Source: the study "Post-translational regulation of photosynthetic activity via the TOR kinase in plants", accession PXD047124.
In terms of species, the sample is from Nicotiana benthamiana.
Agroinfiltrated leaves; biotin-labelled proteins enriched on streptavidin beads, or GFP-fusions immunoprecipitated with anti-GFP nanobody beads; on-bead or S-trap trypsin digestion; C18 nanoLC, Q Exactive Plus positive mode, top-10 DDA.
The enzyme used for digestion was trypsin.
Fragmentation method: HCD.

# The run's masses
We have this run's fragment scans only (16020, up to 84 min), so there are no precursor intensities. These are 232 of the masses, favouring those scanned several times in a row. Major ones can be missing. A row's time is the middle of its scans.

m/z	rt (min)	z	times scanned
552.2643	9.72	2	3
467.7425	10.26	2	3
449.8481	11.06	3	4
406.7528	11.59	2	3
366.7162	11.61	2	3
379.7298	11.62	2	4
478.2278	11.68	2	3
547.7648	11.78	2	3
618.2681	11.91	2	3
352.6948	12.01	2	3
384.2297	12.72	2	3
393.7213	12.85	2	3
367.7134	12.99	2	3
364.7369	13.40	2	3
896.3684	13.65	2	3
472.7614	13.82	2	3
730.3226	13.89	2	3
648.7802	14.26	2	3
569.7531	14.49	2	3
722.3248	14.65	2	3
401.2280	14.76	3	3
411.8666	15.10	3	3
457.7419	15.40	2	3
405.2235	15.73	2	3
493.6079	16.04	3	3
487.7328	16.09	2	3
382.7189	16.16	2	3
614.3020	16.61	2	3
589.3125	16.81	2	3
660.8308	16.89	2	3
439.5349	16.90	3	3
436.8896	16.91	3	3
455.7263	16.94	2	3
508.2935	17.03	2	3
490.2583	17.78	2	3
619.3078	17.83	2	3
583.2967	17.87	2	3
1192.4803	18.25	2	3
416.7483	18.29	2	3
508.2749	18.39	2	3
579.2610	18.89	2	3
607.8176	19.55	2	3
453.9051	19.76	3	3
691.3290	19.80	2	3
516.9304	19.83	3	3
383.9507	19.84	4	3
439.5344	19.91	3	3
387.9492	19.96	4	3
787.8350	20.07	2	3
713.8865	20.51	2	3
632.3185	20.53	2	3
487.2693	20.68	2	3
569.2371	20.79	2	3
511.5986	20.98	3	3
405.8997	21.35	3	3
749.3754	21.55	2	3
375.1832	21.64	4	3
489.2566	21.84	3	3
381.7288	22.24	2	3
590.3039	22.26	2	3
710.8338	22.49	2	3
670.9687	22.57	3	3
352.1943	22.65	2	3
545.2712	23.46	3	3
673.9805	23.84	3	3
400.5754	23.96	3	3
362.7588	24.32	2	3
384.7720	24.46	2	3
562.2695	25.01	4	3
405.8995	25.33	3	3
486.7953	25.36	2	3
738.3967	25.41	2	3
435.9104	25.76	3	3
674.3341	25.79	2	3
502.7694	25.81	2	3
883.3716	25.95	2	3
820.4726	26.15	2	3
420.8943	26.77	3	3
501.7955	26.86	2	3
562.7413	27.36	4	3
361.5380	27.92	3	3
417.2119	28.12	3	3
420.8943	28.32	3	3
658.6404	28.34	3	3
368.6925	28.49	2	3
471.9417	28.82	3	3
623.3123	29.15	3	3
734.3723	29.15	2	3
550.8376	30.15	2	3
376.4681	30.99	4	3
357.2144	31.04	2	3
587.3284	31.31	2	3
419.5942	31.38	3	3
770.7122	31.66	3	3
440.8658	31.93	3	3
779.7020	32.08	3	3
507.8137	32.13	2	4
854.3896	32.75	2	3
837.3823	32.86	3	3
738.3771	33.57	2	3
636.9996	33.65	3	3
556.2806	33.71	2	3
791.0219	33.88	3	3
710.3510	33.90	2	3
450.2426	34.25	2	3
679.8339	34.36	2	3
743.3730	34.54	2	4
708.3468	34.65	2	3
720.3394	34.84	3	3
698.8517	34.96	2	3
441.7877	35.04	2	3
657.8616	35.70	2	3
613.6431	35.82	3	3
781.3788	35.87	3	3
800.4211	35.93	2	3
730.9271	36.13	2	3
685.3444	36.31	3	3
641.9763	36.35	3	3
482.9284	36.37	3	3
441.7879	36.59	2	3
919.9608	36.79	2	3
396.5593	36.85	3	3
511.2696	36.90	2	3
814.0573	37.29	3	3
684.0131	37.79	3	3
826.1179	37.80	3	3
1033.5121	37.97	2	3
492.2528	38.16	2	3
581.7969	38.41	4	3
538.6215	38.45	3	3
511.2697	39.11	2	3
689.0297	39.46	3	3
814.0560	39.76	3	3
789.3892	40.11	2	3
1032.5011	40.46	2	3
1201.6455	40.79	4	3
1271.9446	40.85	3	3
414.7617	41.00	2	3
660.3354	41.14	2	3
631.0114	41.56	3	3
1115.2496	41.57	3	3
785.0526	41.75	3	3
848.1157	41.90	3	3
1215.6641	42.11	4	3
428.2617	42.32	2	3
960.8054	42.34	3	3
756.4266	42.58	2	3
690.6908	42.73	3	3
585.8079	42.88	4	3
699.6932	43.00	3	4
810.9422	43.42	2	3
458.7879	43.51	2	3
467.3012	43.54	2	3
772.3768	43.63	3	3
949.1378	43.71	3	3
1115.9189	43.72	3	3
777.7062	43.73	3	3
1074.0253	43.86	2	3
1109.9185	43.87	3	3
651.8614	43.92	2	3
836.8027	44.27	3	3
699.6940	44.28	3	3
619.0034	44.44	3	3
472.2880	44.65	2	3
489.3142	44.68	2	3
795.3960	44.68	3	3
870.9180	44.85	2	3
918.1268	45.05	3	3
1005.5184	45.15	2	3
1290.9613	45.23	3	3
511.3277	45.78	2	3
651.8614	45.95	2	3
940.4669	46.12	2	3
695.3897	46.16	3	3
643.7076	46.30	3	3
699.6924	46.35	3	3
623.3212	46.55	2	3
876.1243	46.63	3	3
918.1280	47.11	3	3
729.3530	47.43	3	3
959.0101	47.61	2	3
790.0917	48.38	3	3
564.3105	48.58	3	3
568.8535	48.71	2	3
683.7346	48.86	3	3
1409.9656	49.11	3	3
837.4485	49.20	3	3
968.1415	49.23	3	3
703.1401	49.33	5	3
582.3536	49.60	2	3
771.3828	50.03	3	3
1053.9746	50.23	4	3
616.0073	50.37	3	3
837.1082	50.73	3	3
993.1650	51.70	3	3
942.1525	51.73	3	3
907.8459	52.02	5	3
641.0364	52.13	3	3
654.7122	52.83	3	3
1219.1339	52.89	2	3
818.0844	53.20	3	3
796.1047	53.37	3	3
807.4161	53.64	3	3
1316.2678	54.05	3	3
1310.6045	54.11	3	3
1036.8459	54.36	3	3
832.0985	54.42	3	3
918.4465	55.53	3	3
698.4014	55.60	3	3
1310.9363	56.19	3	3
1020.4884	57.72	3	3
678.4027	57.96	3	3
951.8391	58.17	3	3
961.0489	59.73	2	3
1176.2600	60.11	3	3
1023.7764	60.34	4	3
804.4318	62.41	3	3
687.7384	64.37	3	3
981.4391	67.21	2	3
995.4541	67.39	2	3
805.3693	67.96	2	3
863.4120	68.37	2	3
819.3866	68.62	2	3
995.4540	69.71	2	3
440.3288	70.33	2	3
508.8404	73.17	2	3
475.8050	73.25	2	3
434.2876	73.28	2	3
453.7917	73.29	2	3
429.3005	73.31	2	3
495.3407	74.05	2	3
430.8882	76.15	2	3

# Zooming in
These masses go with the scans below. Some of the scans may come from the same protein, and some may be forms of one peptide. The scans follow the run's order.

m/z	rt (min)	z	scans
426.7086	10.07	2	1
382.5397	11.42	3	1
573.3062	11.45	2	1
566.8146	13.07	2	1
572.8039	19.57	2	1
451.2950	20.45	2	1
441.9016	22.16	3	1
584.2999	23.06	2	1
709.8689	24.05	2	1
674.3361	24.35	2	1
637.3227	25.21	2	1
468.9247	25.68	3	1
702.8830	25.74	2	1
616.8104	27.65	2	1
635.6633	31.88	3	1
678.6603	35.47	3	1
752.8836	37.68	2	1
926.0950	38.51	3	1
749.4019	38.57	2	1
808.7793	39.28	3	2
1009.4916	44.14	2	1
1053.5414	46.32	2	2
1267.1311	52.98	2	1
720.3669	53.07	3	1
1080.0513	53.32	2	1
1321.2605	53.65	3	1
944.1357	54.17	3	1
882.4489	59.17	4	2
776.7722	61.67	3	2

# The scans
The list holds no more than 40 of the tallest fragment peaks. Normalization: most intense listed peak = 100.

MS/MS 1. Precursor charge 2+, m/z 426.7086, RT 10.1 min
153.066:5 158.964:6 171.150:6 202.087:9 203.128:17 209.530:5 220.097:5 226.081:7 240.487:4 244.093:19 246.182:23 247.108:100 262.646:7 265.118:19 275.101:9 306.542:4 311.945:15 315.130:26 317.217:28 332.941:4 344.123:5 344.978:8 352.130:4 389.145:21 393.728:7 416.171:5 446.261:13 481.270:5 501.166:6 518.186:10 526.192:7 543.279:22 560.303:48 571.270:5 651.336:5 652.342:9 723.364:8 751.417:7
Candidates:
1) EYNEAVK, highly likely
Source protein: Syntaxin-51-like isoform X1 (LOC104216719, A0A1U7VJM8, Nicotiana sylvestris)
Peak identities:
246.18: y2
265.12: a2
275.10: b2-H2O
315.13: internal NEA
317.22: y3
389.15: b3-H2O
446.26: y4
518.19: b4-H2O
543.28: y5-NH3
560.30: y5
723.36: y6

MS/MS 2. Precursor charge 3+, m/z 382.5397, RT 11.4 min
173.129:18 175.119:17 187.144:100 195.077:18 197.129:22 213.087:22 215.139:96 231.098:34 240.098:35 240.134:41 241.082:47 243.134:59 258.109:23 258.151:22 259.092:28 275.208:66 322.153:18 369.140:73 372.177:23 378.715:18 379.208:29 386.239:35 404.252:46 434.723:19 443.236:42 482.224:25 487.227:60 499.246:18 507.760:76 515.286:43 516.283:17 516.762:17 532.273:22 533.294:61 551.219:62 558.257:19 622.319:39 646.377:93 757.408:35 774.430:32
Candidates:
1) LEEQLEEKK, almost certain
Source protein: Remorin (LOC107810092, A0A076L1Z5, Nicotiana tabacum)
Peak identities:
215.14: a2
231.10: internal EE-CO
240.10: internal EQ-H2O
241.08: internal EE-H2O
243.13: b2
258.11: internal EQ
259.09: internal EE
275.21: y2
372.18: b3
378.72: y6-H2O 2+
379.21: y6-NH3 2+
386.24: y3-H2O
404.25: y3
443.24: y7-H2O 2+
482.22: b4-H2O
507.76: y8-H2O 2+
515.29: y4-H2O
516.76: y8 2+
533.29: y4
646.38: y5
757.41: y6-NH3
774.43: y6

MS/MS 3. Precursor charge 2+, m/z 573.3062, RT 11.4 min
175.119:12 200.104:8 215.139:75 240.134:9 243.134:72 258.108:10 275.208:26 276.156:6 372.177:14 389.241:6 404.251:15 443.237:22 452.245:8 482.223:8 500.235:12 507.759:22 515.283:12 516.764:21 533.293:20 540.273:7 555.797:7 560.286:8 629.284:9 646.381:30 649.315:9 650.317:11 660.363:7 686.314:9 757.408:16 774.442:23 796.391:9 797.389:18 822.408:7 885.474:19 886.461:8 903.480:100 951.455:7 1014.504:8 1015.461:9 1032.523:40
Same neutral mass as scan 2, at another charge and at about the same time. Shared peaks include scan 2's b2, b3, y2, y3, y4, y5, y6 and y8 2+.
Candidates:
1) LEEQLEEKK, almost certain
Source protein: Remorin (LOC107810092, A0A076L1Z5, Nicotiana tabacum)
Peak identities:
215.14: a2
243.13: b2
258.11: internal EQ
275.21: y2
372.18: b3
404.25: y3
443.24: y7-H2O 2+
452.25: y7 2+
482.22: b4-H2O
500.24: b4
507.76: y8-H2O 2+
515.28: y4-H2O
516.76: y8 2+
533.29: y4
646.38: y5
757.41: y6-NH3
774.44: y6
885.47: y7-H2O
886.46: y7-NH3
903.48: y7
1014.50: y8-H2O
1032.52: y8

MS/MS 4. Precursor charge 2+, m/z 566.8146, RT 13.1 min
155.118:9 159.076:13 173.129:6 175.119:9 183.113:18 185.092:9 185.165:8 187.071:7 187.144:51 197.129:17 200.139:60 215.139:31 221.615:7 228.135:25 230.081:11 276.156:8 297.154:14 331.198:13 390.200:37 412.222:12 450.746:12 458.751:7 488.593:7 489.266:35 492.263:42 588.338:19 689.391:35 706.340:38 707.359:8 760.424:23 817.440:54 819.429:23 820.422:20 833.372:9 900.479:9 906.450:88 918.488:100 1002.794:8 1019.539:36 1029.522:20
Candidates:
1) ITTGATVVNEK, almost certain
Source protein: Uncharacterized protein LOC104225616 isoform X1 (LOC104225616, A0A1U7WET7, Nicotiana sylvestris)
Peak identities:
159.08: internal TG
187.14: a2
197.13: b2-H2O
215.14: b2
276.16: y2
390.20: y3
450.75: y9-H2O 2+
489.27: y4
588.34: y5
689.39: y6
760.42: y7
817.44: y8
900.48: y9-H2O
918.49: y9
1019.54: y10

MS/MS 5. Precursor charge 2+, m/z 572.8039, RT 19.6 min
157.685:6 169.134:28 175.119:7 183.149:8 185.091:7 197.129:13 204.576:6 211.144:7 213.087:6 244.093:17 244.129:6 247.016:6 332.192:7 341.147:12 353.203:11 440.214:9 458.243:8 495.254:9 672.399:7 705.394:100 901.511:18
Candidates:
1) AGDPVPLYANK, almost certain
Source protein: Transmembrane 9 superfamily member (LOC104224997, A0A1U7W8T8, Nicotiana sylvestris)
Peak identities:
169.13: internal PV-CO
183.15: internal PL-CO
185.09: internal DP-CO
197.13: internal PV
211.14: internal PL
213.09: internal DP
244.09: b3
244.13: y2-NH3
332.19: y3
341.15: b4
353.20: y6 2+
440.21: b5
495.25: y4
705.39: y6
901.51: y8

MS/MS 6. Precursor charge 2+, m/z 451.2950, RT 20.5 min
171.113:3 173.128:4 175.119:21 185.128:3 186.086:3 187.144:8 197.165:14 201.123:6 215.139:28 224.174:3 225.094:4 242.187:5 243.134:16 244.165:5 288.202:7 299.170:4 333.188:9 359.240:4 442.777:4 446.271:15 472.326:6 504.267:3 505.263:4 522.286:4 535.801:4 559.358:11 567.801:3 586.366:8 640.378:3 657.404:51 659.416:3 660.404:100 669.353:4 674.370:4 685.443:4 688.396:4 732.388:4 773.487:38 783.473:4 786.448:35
Candidates:
1) KITILGTR, almost certain
Source protein: Syntaxin-51-like isoform X1 (LOC104216719, A0A1U7VJM8, Nicotiana sylvestris)
Peak identities:
171.11: internal LG
175.12: y1
187.14: internal IT-CO
215.14: internal IT
224.17: b2-H2O
242.19: b2
333.19: y3
442.78: p-NH3 2+
446.27: y4
559.36: y5
660.40: y6
773.49: y7

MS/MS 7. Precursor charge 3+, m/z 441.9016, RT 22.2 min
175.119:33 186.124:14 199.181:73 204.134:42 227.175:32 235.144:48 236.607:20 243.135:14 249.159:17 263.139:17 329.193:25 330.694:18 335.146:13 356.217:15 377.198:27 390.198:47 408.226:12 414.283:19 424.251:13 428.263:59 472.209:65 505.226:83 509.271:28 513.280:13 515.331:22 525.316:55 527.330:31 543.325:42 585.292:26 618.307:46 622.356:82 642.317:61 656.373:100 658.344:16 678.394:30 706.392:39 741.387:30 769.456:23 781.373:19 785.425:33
Candidates:
1) RTALTYLDGEGK, almost certain
Source protein: Plasma membrane ATPase (LOC104240200, A0A1U7Y217, Nicotiana sylvestris)
Peak identities:
186.12: y2-H2O
204.13: y2
329.19: b3
390.20: y4
505.23: y5
515.33: a5
525.32: b5-H2O
543.33: b5
618.31: y6
678.39: a6
706.39: b6
781.37: y7
Probable co-eluting peptide: NRELEVIHC[Carbamidomethyl]R (3+, m/z 442.56): y1 175.12, y3 472.21, b4 513.28, y4 585.29, b5 642.32, b6 741.39

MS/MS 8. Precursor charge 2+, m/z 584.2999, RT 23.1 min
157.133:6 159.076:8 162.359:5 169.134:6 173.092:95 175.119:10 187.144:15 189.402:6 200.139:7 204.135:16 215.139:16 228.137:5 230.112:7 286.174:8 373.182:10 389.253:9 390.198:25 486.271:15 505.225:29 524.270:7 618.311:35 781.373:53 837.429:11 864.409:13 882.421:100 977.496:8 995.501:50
Against scan 7, the neutral mass is about 156.10 Da lighter. Shared peaks include that scan's y2, y4, y5, y6 and y7. Moved by the same mass: scan 7's b3 to 173.09 (b2 here).
Candidates:
1) TALTYLDGEGK, almost certain
Source protein: Plasma membrane ATPase (LOC104240200, A0A1U7Y217, Nicotiana sylvestris)
Peak identities:
173.09: b2
187.14: internal LT-CO
204.14: y2
215.14: internal LT
286.17: b3
390.20: y4
505.23: y5
618.31: y6
781.37: y7
864.41: y8-H2O
882.42: y8
977.50: y9-H2O
995.50: y9

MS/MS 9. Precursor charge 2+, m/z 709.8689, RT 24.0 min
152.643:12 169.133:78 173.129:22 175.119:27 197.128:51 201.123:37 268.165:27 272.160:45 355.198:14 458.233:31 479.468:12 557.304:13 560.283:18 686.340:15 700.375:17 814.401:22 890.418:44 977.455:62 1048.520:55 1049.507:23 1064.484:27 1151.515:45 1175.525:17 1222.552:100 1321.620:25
Candidates:
1) SLAVAYQEVPEGR, almost certain
Source protein: a variant or close relative of Plasma membrane ATPase (LOC104240200, A0A1U7Y217, Nicotiana sylvestris)
Peak identities:
173.13: a2
175.12: y1
201.12: b2
272.16: b3
458.23: y4
557.30: y5
686.34: y6
814.40: y7
977.46: y8
1048.52: y9

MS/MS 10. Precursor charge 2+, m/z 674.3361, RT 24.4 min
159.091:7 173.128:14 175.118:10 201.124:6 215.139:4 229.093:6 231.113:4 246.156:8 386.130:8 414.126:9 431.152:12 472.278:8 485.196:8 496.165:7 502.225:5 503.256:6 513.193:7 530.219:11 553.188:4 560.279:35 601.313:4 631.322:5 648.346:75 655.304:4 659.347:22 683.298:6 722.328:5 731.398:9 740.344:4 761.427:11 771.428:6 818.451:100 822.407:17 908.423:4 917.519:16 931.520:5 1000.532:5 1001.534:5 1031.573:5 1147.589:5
Candidates:
1) SDNNVGLPQTFR, almost certain
Source protein: Uncharacterized protein (LOC107789581, A0A1S3ZRB7, Nicotiana tabacum)
Peak identities:
175.12: y1
229.09: internal NN
414.13: b4-NH3
431.15: b4
502.23: a5
513.19: b5-NH3
530.22: b5
631.32: y5-NH3
648.35: y5
683.30: b7-NH3
761.43: y6
818.45: y7
917.52: y8

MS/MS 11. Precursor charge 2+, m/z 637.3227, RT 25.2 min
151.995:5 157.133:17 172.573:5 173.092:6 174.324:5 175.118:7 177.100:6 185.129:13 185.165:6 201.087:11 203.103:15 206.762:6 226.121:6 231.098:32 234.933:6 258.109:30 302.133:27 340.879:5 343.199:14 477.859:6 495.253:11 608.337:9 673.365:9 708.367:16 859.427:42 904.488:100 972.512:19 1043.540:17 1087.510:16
Candidates:
1) TEALGEVLNGDR, highly likely
Source protein: a variant or close relative of Transmembrane 9 superfamily member (LOC104224997, A0A1U7W8T8, Nicotiana sylvestris)
Peak identities:
175.12: y1
203.10: a2
231.10: b2
302.13: b3
673.37: y6
859.43: y8
972.51: y9
1043.54: y10

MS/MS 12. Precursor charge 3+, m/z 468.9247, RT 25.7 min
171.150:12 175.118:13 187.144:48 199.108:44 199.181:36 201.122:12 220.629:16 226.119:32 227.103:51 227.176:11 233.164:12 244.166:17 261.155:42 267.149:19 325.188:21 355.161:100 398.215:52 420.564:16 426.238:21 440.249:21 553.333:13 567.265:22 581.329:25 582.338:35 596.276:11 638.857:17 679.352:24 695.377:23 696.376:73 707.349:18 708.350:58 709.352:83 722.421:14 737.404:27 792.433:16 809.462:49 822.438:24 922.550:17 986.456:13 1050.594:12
Candidates:
1) GAPEQILNLAHNK, almost certain
Source protein: Plasma membrane ATPase (LOC104240200, A0A1U7Y217, Nicotiana sylvestris)
Peak identities:
199.11: internal PE-CO
199.18: internal IL-CO
226.12: b3
227.10: internal PE
227.18: internal IL
261.16: y2
355.16: b4
398.22: y3
426.24: y11 3+
581.33: y10-H2O 2+
582.34: y5
638.86: y11 2+
679.35: y6-NH3
695.38: internal PEQILN
696.38: y6
792.43: y7-NH3
809.46: y7
922.55: y8
1050.59: y9

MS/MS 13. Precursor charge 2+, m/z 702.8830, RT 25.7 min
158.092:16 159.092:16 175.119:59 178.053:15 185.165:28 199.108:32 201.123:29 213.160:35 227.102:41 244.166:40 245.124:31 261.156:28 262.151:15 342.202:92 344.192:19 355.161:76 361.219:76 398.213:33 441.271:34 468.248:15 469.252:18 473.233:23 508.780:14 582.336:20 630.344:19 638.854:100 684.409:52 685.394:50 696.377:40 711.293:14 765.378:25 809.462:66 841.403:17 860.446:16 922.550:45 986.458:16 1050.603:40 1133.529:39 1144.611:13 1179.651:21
Same neutral mass as scan 12, at another charge and at about the same time. Shared peaks include scan 12's y2, y3, y5, y6, y7, y8, y9 and y11 2+.
Candidates:
1) GAPEQILNLAHNK, almost certain
Source protein: Plasma membrane ATPase (LOC104240200, A0A1U7Y217, Nicotiana sylvestris)
Peak identities:
261.16: y2
355.16: b4
398.21: y3
468.25: internal PEQI
469.25: y4
582.34: y5
630.34: y11-NH3 2+
638.85: y11 2+
696.38: y6
809.46: y7
922.55: y8
1050.60: y9
1144.61: b11
1179.65: y10

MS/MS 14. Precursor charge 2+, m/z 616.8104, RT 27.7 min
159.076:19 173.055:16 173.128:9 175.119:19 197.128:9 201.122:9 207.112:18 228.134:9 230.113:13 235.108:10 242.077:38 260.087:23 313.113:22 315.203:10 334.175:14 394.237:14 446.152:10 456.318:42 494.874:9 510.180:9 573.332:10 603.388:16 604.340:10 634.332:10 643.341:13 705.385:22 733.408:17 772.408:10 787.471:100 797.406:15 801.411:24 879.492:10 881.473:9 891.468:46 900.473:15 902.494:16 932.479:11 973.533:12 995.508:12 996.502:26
Candidates:
1) DGSADPSFPVIK, almost certain
Source protein: WD repeat-containing protein 20-like (LOC104224919, A0A1U7WCI3, Nicotiana sylvestris)
Peak identities:
159.08: internal SA
173.06: b2
197.13: internal PV
207.11: internal SF-CO
235.11: internal SF
242.08: b3-H2O
260.09: b3
313.11: b4-H2O
394.24: y7 2+
446.15: b5
456.32: y4
603.39: y5
787.47: y7
902.49: y8
973.53: y9

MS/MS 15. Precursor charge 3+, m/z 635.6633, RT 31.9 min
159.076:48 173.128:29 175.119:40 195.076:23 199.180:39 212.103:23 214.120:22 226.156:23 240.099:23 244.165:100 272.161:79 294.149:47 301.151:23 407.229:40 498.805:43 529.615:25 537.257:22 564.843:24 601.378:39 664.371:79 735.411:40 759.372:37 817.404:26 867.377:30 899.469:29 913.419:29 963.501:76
Candidates:
1) SAIAAAEQTVNNAGTVIM[Oxidation]K, highly likely
Source protein: Uncharacterized protein LOC104225616 isoform X1 (LOC104225616, A0A1U7WET7, Nicotiana sylvestris)
Peak identities:
159.08: b2
214.12: internal VN
244.17: a3
272.16: b3
294.15: y2
407.23: y3
664.37: y6
735.41: y7
817.40: y16 2+
963.50: y9

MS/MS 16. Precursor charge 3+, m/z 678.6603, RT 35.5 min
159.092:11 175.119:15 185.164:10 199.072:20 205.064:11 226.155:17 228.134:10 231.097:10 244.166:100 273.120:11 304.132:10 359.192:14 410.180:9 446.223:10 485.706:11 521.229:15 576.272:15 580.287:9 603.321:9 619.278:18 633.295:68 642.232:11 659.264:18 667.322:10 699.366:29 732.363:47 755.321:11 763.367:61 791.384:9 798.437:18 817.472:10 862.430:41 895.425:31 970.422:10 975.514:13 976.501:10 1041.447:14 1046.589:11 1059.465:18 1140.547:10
Candidates:
1) TENQDAIDTAIVGM[Oxidation]LSDPK, highly likely
Source protein: Plasma membrane ATPase (LOC104240200, A0A1U7Y217, Nicotiana sylvestris)
Peak identities:
205.06: internal GM[Oxidation]
226.16: y2-H2O
231.10: b2
244.17: y2
304.13: internal VGM[Oxidation]
359.19: y3
446.22: y4
642.23: b6-NH3
659.26: b6
699.37: y7-CH4SO
755.32: b7-NH3
763.37: y7
798.44: y8-CH4SO
862.43: y8
970.42: b9-H2O
975.51: y9
1041.45: b10-H2O
1059.47: b10

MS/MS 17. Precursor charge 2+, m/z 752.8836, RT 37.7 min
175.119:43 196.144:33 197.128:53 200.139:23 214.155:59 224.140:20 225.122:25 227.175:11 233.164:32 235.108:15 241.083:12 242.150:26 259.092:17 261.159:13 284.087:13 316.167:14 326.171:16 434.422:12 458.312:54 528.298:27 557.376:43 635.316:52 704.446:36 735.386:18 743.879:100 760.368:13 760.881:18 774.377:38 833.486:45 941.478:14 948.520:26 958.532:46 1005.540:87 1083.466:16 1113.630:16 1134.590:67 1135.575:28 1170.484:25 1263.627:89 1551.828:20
Candidates:
1) QLEEGDEFVGLLR, almost certain
Source protein: Annexin (X511, O24131, Nicotiana tabacum)
Peak identities:
175.12: y1
214.16: a2
224.14: b2-H2O
225.12: b2-NH3
227.18: internal LL
241.08: internal EE-H2O
242.15: b2
259.09: internal EE
458.31: y4
557.38: y5
704.45: y6
743.88: p-H2O 2+
833.49: y7
948.52: y8
1005.54: y9
1134.59: y10
1263.63: y11

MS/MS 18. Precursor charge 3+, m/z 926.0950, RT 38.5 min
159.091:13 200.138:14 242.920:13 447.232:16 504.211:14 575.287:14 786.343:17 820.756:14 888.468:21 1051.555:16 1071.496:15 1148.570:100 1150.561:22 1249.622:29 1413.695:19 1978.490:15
Candidates:
1) NIM[Oxidation]ENPAWYTQYTPYQAEISQGR, highly likely
Source protein: Glycine cleavage system P protein (LOC107783010, A0A1S3Z4R3, Nicotiana tabacum)
Peak identities:
159.09: immonium W
200.14: a2
447.23: y4
504.21: b4
786.34: b7
888.47: y8
1071.50: y18-NH3 2+
1148.57: y10
1249.62: y11

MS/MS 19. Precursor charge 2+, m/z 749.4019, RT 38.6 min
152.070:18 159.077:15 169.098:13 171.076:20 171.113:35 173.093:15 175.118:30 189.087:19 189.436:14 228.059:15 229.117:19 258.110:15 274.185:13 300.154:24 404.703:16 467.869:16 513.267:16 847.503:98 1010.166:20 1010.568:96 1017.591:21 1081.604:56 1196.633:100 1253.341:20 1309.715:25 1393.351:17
Candidates:
1) STLDAYVPYSIIR, almost certain
Source protein: Protein NAP1 (LOC107776150, A0A1S3YHS2, Nicotiana tabacum)
Peak identities:
171.08: b2-H2O
175.12: y1
189.09: b2
229.12: internal LD
300.15: internal LDA
847.50: y7
1010.57: y8
1081.60: y9
1196.63: y10
1309.72: y11

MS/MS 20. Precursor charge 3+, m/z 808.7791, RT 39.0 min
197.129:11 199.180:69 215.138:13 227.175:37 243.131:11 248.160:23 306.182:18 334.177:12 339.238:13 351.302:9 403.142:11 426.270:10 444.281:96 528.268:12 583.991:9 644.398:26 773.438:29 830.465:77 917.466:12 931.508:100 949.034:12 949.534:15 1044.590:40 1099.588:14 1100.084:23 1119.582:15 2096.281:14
Candidates:
1) LLEGDPLKIDQSALTGESLPVTK, highly likely
Source protein: Plasma membrane ATPase (LOC104240200, A0A1U7Y217, Nicotiana sylvestris)
Peak identities:
197.13: internal PV
199.18: a2
215.14: internal LT
227.18: b2
243.13: internal LE
248.16: y2
339.24: internal PLK
426.27: y4-H2O
444.28: y4
528.27: b5
644.40: y6
773.44: y7
830.47: y8
931.51: y9
949.03: y18 2+
949.53: y18 2+ M+1
1044.59: y10
1099.59: y21 2+
1100.08: y21 2+ M+1

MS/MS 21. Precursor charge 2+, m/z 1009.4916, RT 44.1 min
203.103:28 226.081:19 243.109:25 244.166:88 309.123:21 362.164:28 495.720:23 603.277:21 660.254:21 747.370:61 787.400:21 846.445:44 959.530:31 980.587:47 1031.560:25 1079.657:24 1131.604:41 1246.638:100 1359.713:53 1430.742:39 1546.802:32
Against scan 16, this peptide measures about 15.99 Da lighter. Recurring here: that scan's y2. Moved by the same mass: that scan's y7 to 747.37, y8 to 846.45, y9 to 959.53.
Candidates:
1) TENQDAIDTAIVGMLSDPK, highly likely
Source protein: Plasma membrane ATPase (LOC104240200, A0A1U7Y217, Nicotiana sylvestris)
Peak identities:
203.10: a2
243.11: internal NQ
244.17: y2
747.37: y7
846.45: y8
959.53: y9
1131.60: y11
1246.64: y12
1359.71: y13
1430.74: y14

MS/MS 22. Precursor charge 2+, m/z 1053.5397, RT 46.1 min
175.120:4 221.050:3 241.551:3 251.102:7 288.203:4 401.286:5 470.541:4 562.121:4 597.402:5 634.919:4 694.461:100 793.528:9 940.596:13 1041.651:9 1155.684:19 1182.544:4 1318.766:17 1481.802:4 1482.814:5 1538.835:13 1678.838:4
Candidates:
1) SYIGM[Oxidation]GYYNTFVPPVILR, almost certain
Source protein: Glycine cleavage system P protein (LOC107783010, A0A1S3Z4R3, Nicotiana tabacum)
Peak identities:
175.12: y1
251.10: b2
288.20: y2
401.29: y3
597.40: y5
694.46: y6
793.53: y7
940.60: y8
1041.65: y9
1155.68: y10
1318.77: y11
1481.80: y12
1482.81: y12 M+1
1538.84: y13

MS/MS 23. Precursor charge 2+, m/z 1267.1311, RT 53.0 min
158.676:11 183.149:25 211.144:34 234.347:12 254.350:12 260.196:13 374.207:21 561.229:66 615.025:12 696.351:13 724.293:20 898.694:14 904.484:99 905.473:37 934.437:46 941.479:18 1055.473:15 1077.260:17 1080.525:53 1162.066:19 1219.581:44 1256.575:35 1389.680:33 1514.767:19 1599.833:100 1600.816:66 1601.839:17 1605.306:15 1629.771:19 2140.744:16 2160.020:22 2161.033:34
Candidates:
1) PLYPGGSFDPLGLAEDPEAFAELK, highly likely
Source protein: Chlorophyll a-b binding protein 21, chloroplastic (CAB21, P27493, Nicotiana tabacum) (or a close relative)
Peak identities:
183.15: a2
211.14: b2
260.20: y2
374.21: b3
561.23: internal PGGSFD
904.48: y8
934.44: b9
1080.53: y21 2+
1162.07: y22 2+
1219.58: y11
1389.68: y13
1514.77: b15
1599.83: y15
1629.77: b16
2160.02: y21
2161.03: y21 M+1

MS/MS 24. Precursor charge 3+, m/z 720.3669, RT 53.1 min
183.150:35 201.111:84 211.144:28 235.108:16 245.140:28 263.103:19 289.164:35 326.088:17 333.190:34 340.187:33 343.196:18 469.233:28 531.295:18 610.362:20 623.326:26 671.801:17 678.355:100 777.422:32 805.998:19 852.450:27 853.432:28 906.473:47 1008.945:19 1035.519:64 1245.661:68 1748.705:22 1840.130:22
Candidates:
1) ETVDLENIPIEEVFENLR, highly likely
Source protein: Plasma membrane ATPase (LOC104240200, A0A1U7Y217, Nicotiana sylvestris)
Peak identities:
340.19: internal PIE
469.23: internal PIEE
531.30: y4
623.33: y10 2+
678.36: y5
777.42: y6
906.47: y7
1035.52: y8
1245.66: y10

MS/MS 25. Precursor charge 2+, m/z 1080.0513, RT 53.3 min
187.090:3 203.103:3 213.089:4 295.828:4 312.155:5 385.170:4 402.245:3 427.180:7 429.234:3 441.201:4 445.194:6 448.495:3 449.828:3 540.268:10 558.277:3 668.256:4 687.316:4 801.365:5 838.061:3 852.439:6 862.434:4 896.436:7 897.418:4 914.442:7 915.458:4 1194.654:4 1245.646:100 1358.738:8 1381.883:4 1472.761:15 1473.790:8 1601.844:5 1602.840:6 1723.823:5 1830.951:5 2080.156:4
Candidates:
1) ETVDLENIPIEEVFENLR, highly likely
Source protein: Plasma membrane ATPase (LOC104240200, A0A1U7Y217, Nicotiana sylvestris)
Peak identities:
203.10: a2
213.09: b2-H2O
312.16: b3-H2O
402.25: y3
427.18: b4-H2O
429.23: internal TVDL
445.19: b4
540.27: b5-H2O
558.28: b5
687.32: b6
801.37: b7
896.44: b8-H2O
897.42: b8-NH3
914.44: b8
915.46: y15 2+
1245.65: y10
1358.74: y11
1472.76: y12
1601.84: y13
1602.84: y13 M+1

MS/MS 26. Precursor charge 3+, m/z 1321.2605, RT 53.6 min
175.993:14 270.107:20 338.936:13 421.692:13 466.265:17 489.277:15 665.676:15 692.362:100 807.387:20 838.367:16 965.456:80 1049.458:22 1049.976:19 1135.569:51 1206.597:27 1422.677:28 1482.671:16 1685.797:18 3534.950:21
Candidates:
1) YLGPFSGESPSYLTSEFPGDYGWDTAGLSADPETFAK picked at isotope +2, about even
Source protein: a variant or close relative of Chlorophyll a-b binding protein 21, chloroplastic (CAB21, P27493, Nicotiana tabacum), if the peptide is right
Peak identities:
270.11: internal PGD
466.27: y4
692.36: y6
807.39: y7
965.46: y9
1049.46: y20 2+
1135.57: y11
1206.60: y12
1422.68: y14

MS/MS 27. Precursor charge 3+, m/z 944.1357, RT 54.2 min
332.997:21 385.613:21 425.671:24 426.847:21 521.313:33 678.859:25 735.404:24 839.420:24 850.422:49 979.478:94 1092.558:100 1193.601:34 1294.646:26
Candidates:
1) VVDNNTITVSFDETTTLEDVDNLFK picked at isotope +1, highly likely
Source protein: a variant or close relative of Glycine cleavage system P protein (LOC107783010, A0A1S3Z4R3, Nicotiana tabacum)
Peak identities:
521.31: y4
735.40: y6
839.42: b8-H2O
850.42: y7
979.48: y8
1092.56: y9
1193.60: y10
1294.65: y11

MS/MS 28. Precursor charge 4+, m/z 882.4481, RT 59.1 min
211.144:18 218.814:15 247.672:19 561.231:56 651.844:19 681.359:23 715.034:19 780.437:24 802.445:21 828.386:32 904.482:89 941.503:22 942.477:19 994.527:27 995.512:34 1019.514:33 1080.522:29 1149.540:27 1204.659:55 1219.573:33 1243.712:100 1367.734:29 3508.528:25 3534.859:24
Relative to scan 23, this peptide measures about 993.52 Da heavier. Recurring here: scan 23's y8, y11 and y21 2+. Moved by the same mass: that scan's b2 to 1204.66 (b13 here), b3 to 1367.73 (b14 here).
Candidates:
1) VAGGPLGEVVDPLYPGGSFDPLGLAEDPEAFAELK, about even
Source protein: Chlorophyll a-b binding protein 21, chloroplastic (CAB21, P27493, Nicotiana tabacum) (or a close relative), if the peptide is right
Peak identities:
211.14: internal PL
561.23: internal PGGSFD
681.36: b8
780.44: b9
904.48: y8
994.53: b11
1019.51: y9
1080.52: y21 2+
1204.66: b13
1219.57: y11
1367.73: b14

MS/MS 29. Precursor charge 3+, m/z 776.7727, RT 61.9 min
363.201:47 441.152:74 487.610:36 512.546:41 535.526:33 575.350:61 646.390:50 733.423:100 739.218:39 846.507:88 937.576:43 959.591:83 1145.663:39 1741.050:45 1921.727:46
Candidates:
1) SASDIVLTEPGLSVIISAVLTSR, highly likely
Source protein: Plasma membrane ATPase (LOC104240200, A0A1U7Y217, Nicotiana sylvestris)
Peak identities:
363.20: y3
575.35: y5
646.39: y6
733.42: y7
846.51: y8
959.59: y9

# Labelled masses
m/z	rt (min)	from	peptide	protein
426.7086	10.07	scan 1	EYNEAVK	Syntaxin-51-like isoform X1 (A0A1U7VJM8)
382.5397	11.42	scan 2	LEEQLEEKK	Remorin (A0A076L1Z5)
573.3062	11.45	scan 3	LEEQLEEKK	Remorin (A0A076L1Z5)
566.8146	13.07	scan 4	ITTGATVVNEK	Uncharacterized protein LOC104225616 isoform X1 (A0A1U7WET7)
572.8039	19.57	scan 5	AGDPVPLYANK	Transmembrane 9 superfamily member (A0A1U7W8T8)
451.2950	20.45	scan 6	KITILGTR	Syntaxin-51-like isoform X1 (A0A1U7VJM8)
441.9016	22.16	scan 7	RTALTYLDGEGK	Plasma membrane ATPase (A0A1U7Y217)
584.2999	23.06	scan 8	TALTYLDGEGK	Plasma membrane ATPase (A0A1U7Y217)
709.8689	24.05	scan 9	SLAVAYQEVPEGR	a variant or close relative of Plasma membrane ATPase (A0A1U7Y217)
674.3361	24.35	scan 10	SDNNVGLPQTFR	Uncharacterized protein (A0A1S3ZRB7)
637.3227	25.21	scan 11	TEALGEVLNGDR	a variant or close relative of Transmembrane 9 superfamily member (A0A1U7W8T8)
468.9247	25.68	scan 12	GAPEQILNLAHNK	Plasma membrane ATPase (A0A1U7Y217)
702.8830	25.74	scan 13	GAPEQILNLAHNK	Plasma membrane ATPase (A0A1U7Y217)
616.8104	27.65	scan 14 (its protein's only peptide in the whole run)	DGSADPSFPVIK	WD repeat-containing protein 20-like (A0A1U7WCI3) (rests on one peptide)
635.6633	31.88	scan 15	SAIAAAEQTVNNAGTVIM[Oxidation]K	Uncharacterized protein LOC104225616 isoform X1 (A0A1U7WET7)
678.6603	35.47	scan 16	TENQDAIDTAIVGM[Oxidation]LSDPK	Plasma membrane ATPase (A0A1U7Y217)
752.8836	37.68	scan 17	QLEEGDEFVGLLR	X511
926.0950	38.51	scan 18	NIM[Oxidation]ENPAWYTQYTPYQAEISQGR	Glycine cleavage system P protein (A0A1S3Z4R3)
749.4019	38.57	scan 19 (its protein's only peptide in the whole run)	STLDAYVPYSIIR	Protein NAP1 (A0A1S3YHS2) (rests on one peptide)
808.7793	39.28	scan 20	LLEGDPLKIDQSALTGESLPVTK	Plasma membrane ATPase (A0A1U7Y217)
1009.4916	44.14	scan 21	TENQDAIDTAIVGMLSDPK	Plasma membrane ATPase (A0A1U7Y217)
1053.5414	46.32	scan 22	SYIGM[Oxidation]GYYNTFVPPVILR	Glycine cleavage system P protein (A0A1S3Z4R3)
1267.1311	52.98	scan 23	PLYPGGSFDPLGLAEDPEAFAELK	CAB21 (or a close relative)
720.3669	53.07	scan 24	ETVDLENIPIEEVFENLR	Plasma membrane ATPase (A0A1U7Y217)
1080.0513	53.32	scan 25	ETVDLENIPIEEVFENLR	Plasma membrane ATPase (A0A1U7Y217)
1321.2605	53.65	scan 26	YLGPFSGESPSYLTSEFPGDYGWDTAGLSADPETFAK picked at isotope +2 (uncertain)	a variant or close relative of CAB21, if the peptide is right
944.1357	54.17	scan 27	VVDNNTITVSFDETTTLEDVDNLFK picked at isotope +1	a variant or close relative of Glycine cleavage system P protein (A0A1S3Z4R3)
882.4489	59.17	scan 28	VAGGPLGEVVDPLYPGGSFDPLGLAEDPEAFAELK (uncertain)	CAB21 (or a close relative), if the peptide is right
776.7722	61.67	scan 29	SASDIVLTEPGLSVIISAVLTSR	Plasma membrane ATPase (A0A1U7Y217)

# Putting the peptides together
- Scans 1 and 6: 2 peptides of Syntaxin-51-like isoform X1 (LOC104216719, A0A1U7VJM8, Nicotiana sylvestris). These scans cover residues 28-34 and 66-73 of its 250 residues.
- Scans 4 and 15: 2 peptides of Uncharacterized protein LOC104225616 isoform X1 (LOC104225616, A0A1U7WET7, Nicotiana sylvestris). These scans cover residues 171-181 and 197-215 of its 287 residues.
- Scans 5 and 11: 2 peptides of Transmembrane 9 superfamily member (LOC104224997, A0A1U7W8T8, Nicotiana sylvestris) or of its close relatives.
- Scans 7, 8, 9, 12, 13, 16, 20, 21, 24, 25 and 29: 8 peptides of Plasma membrane ATPase (LOC104240200, A0A1U7Y217, Nicotiana sylvestris) or of its close relatives.
- Scans 18, 22 and 27: 3 peptides of Glycine cleavage system P protein (LOC107783010, A0A1S3Z4R3, Nicotiana tabacum) or of its close relatives.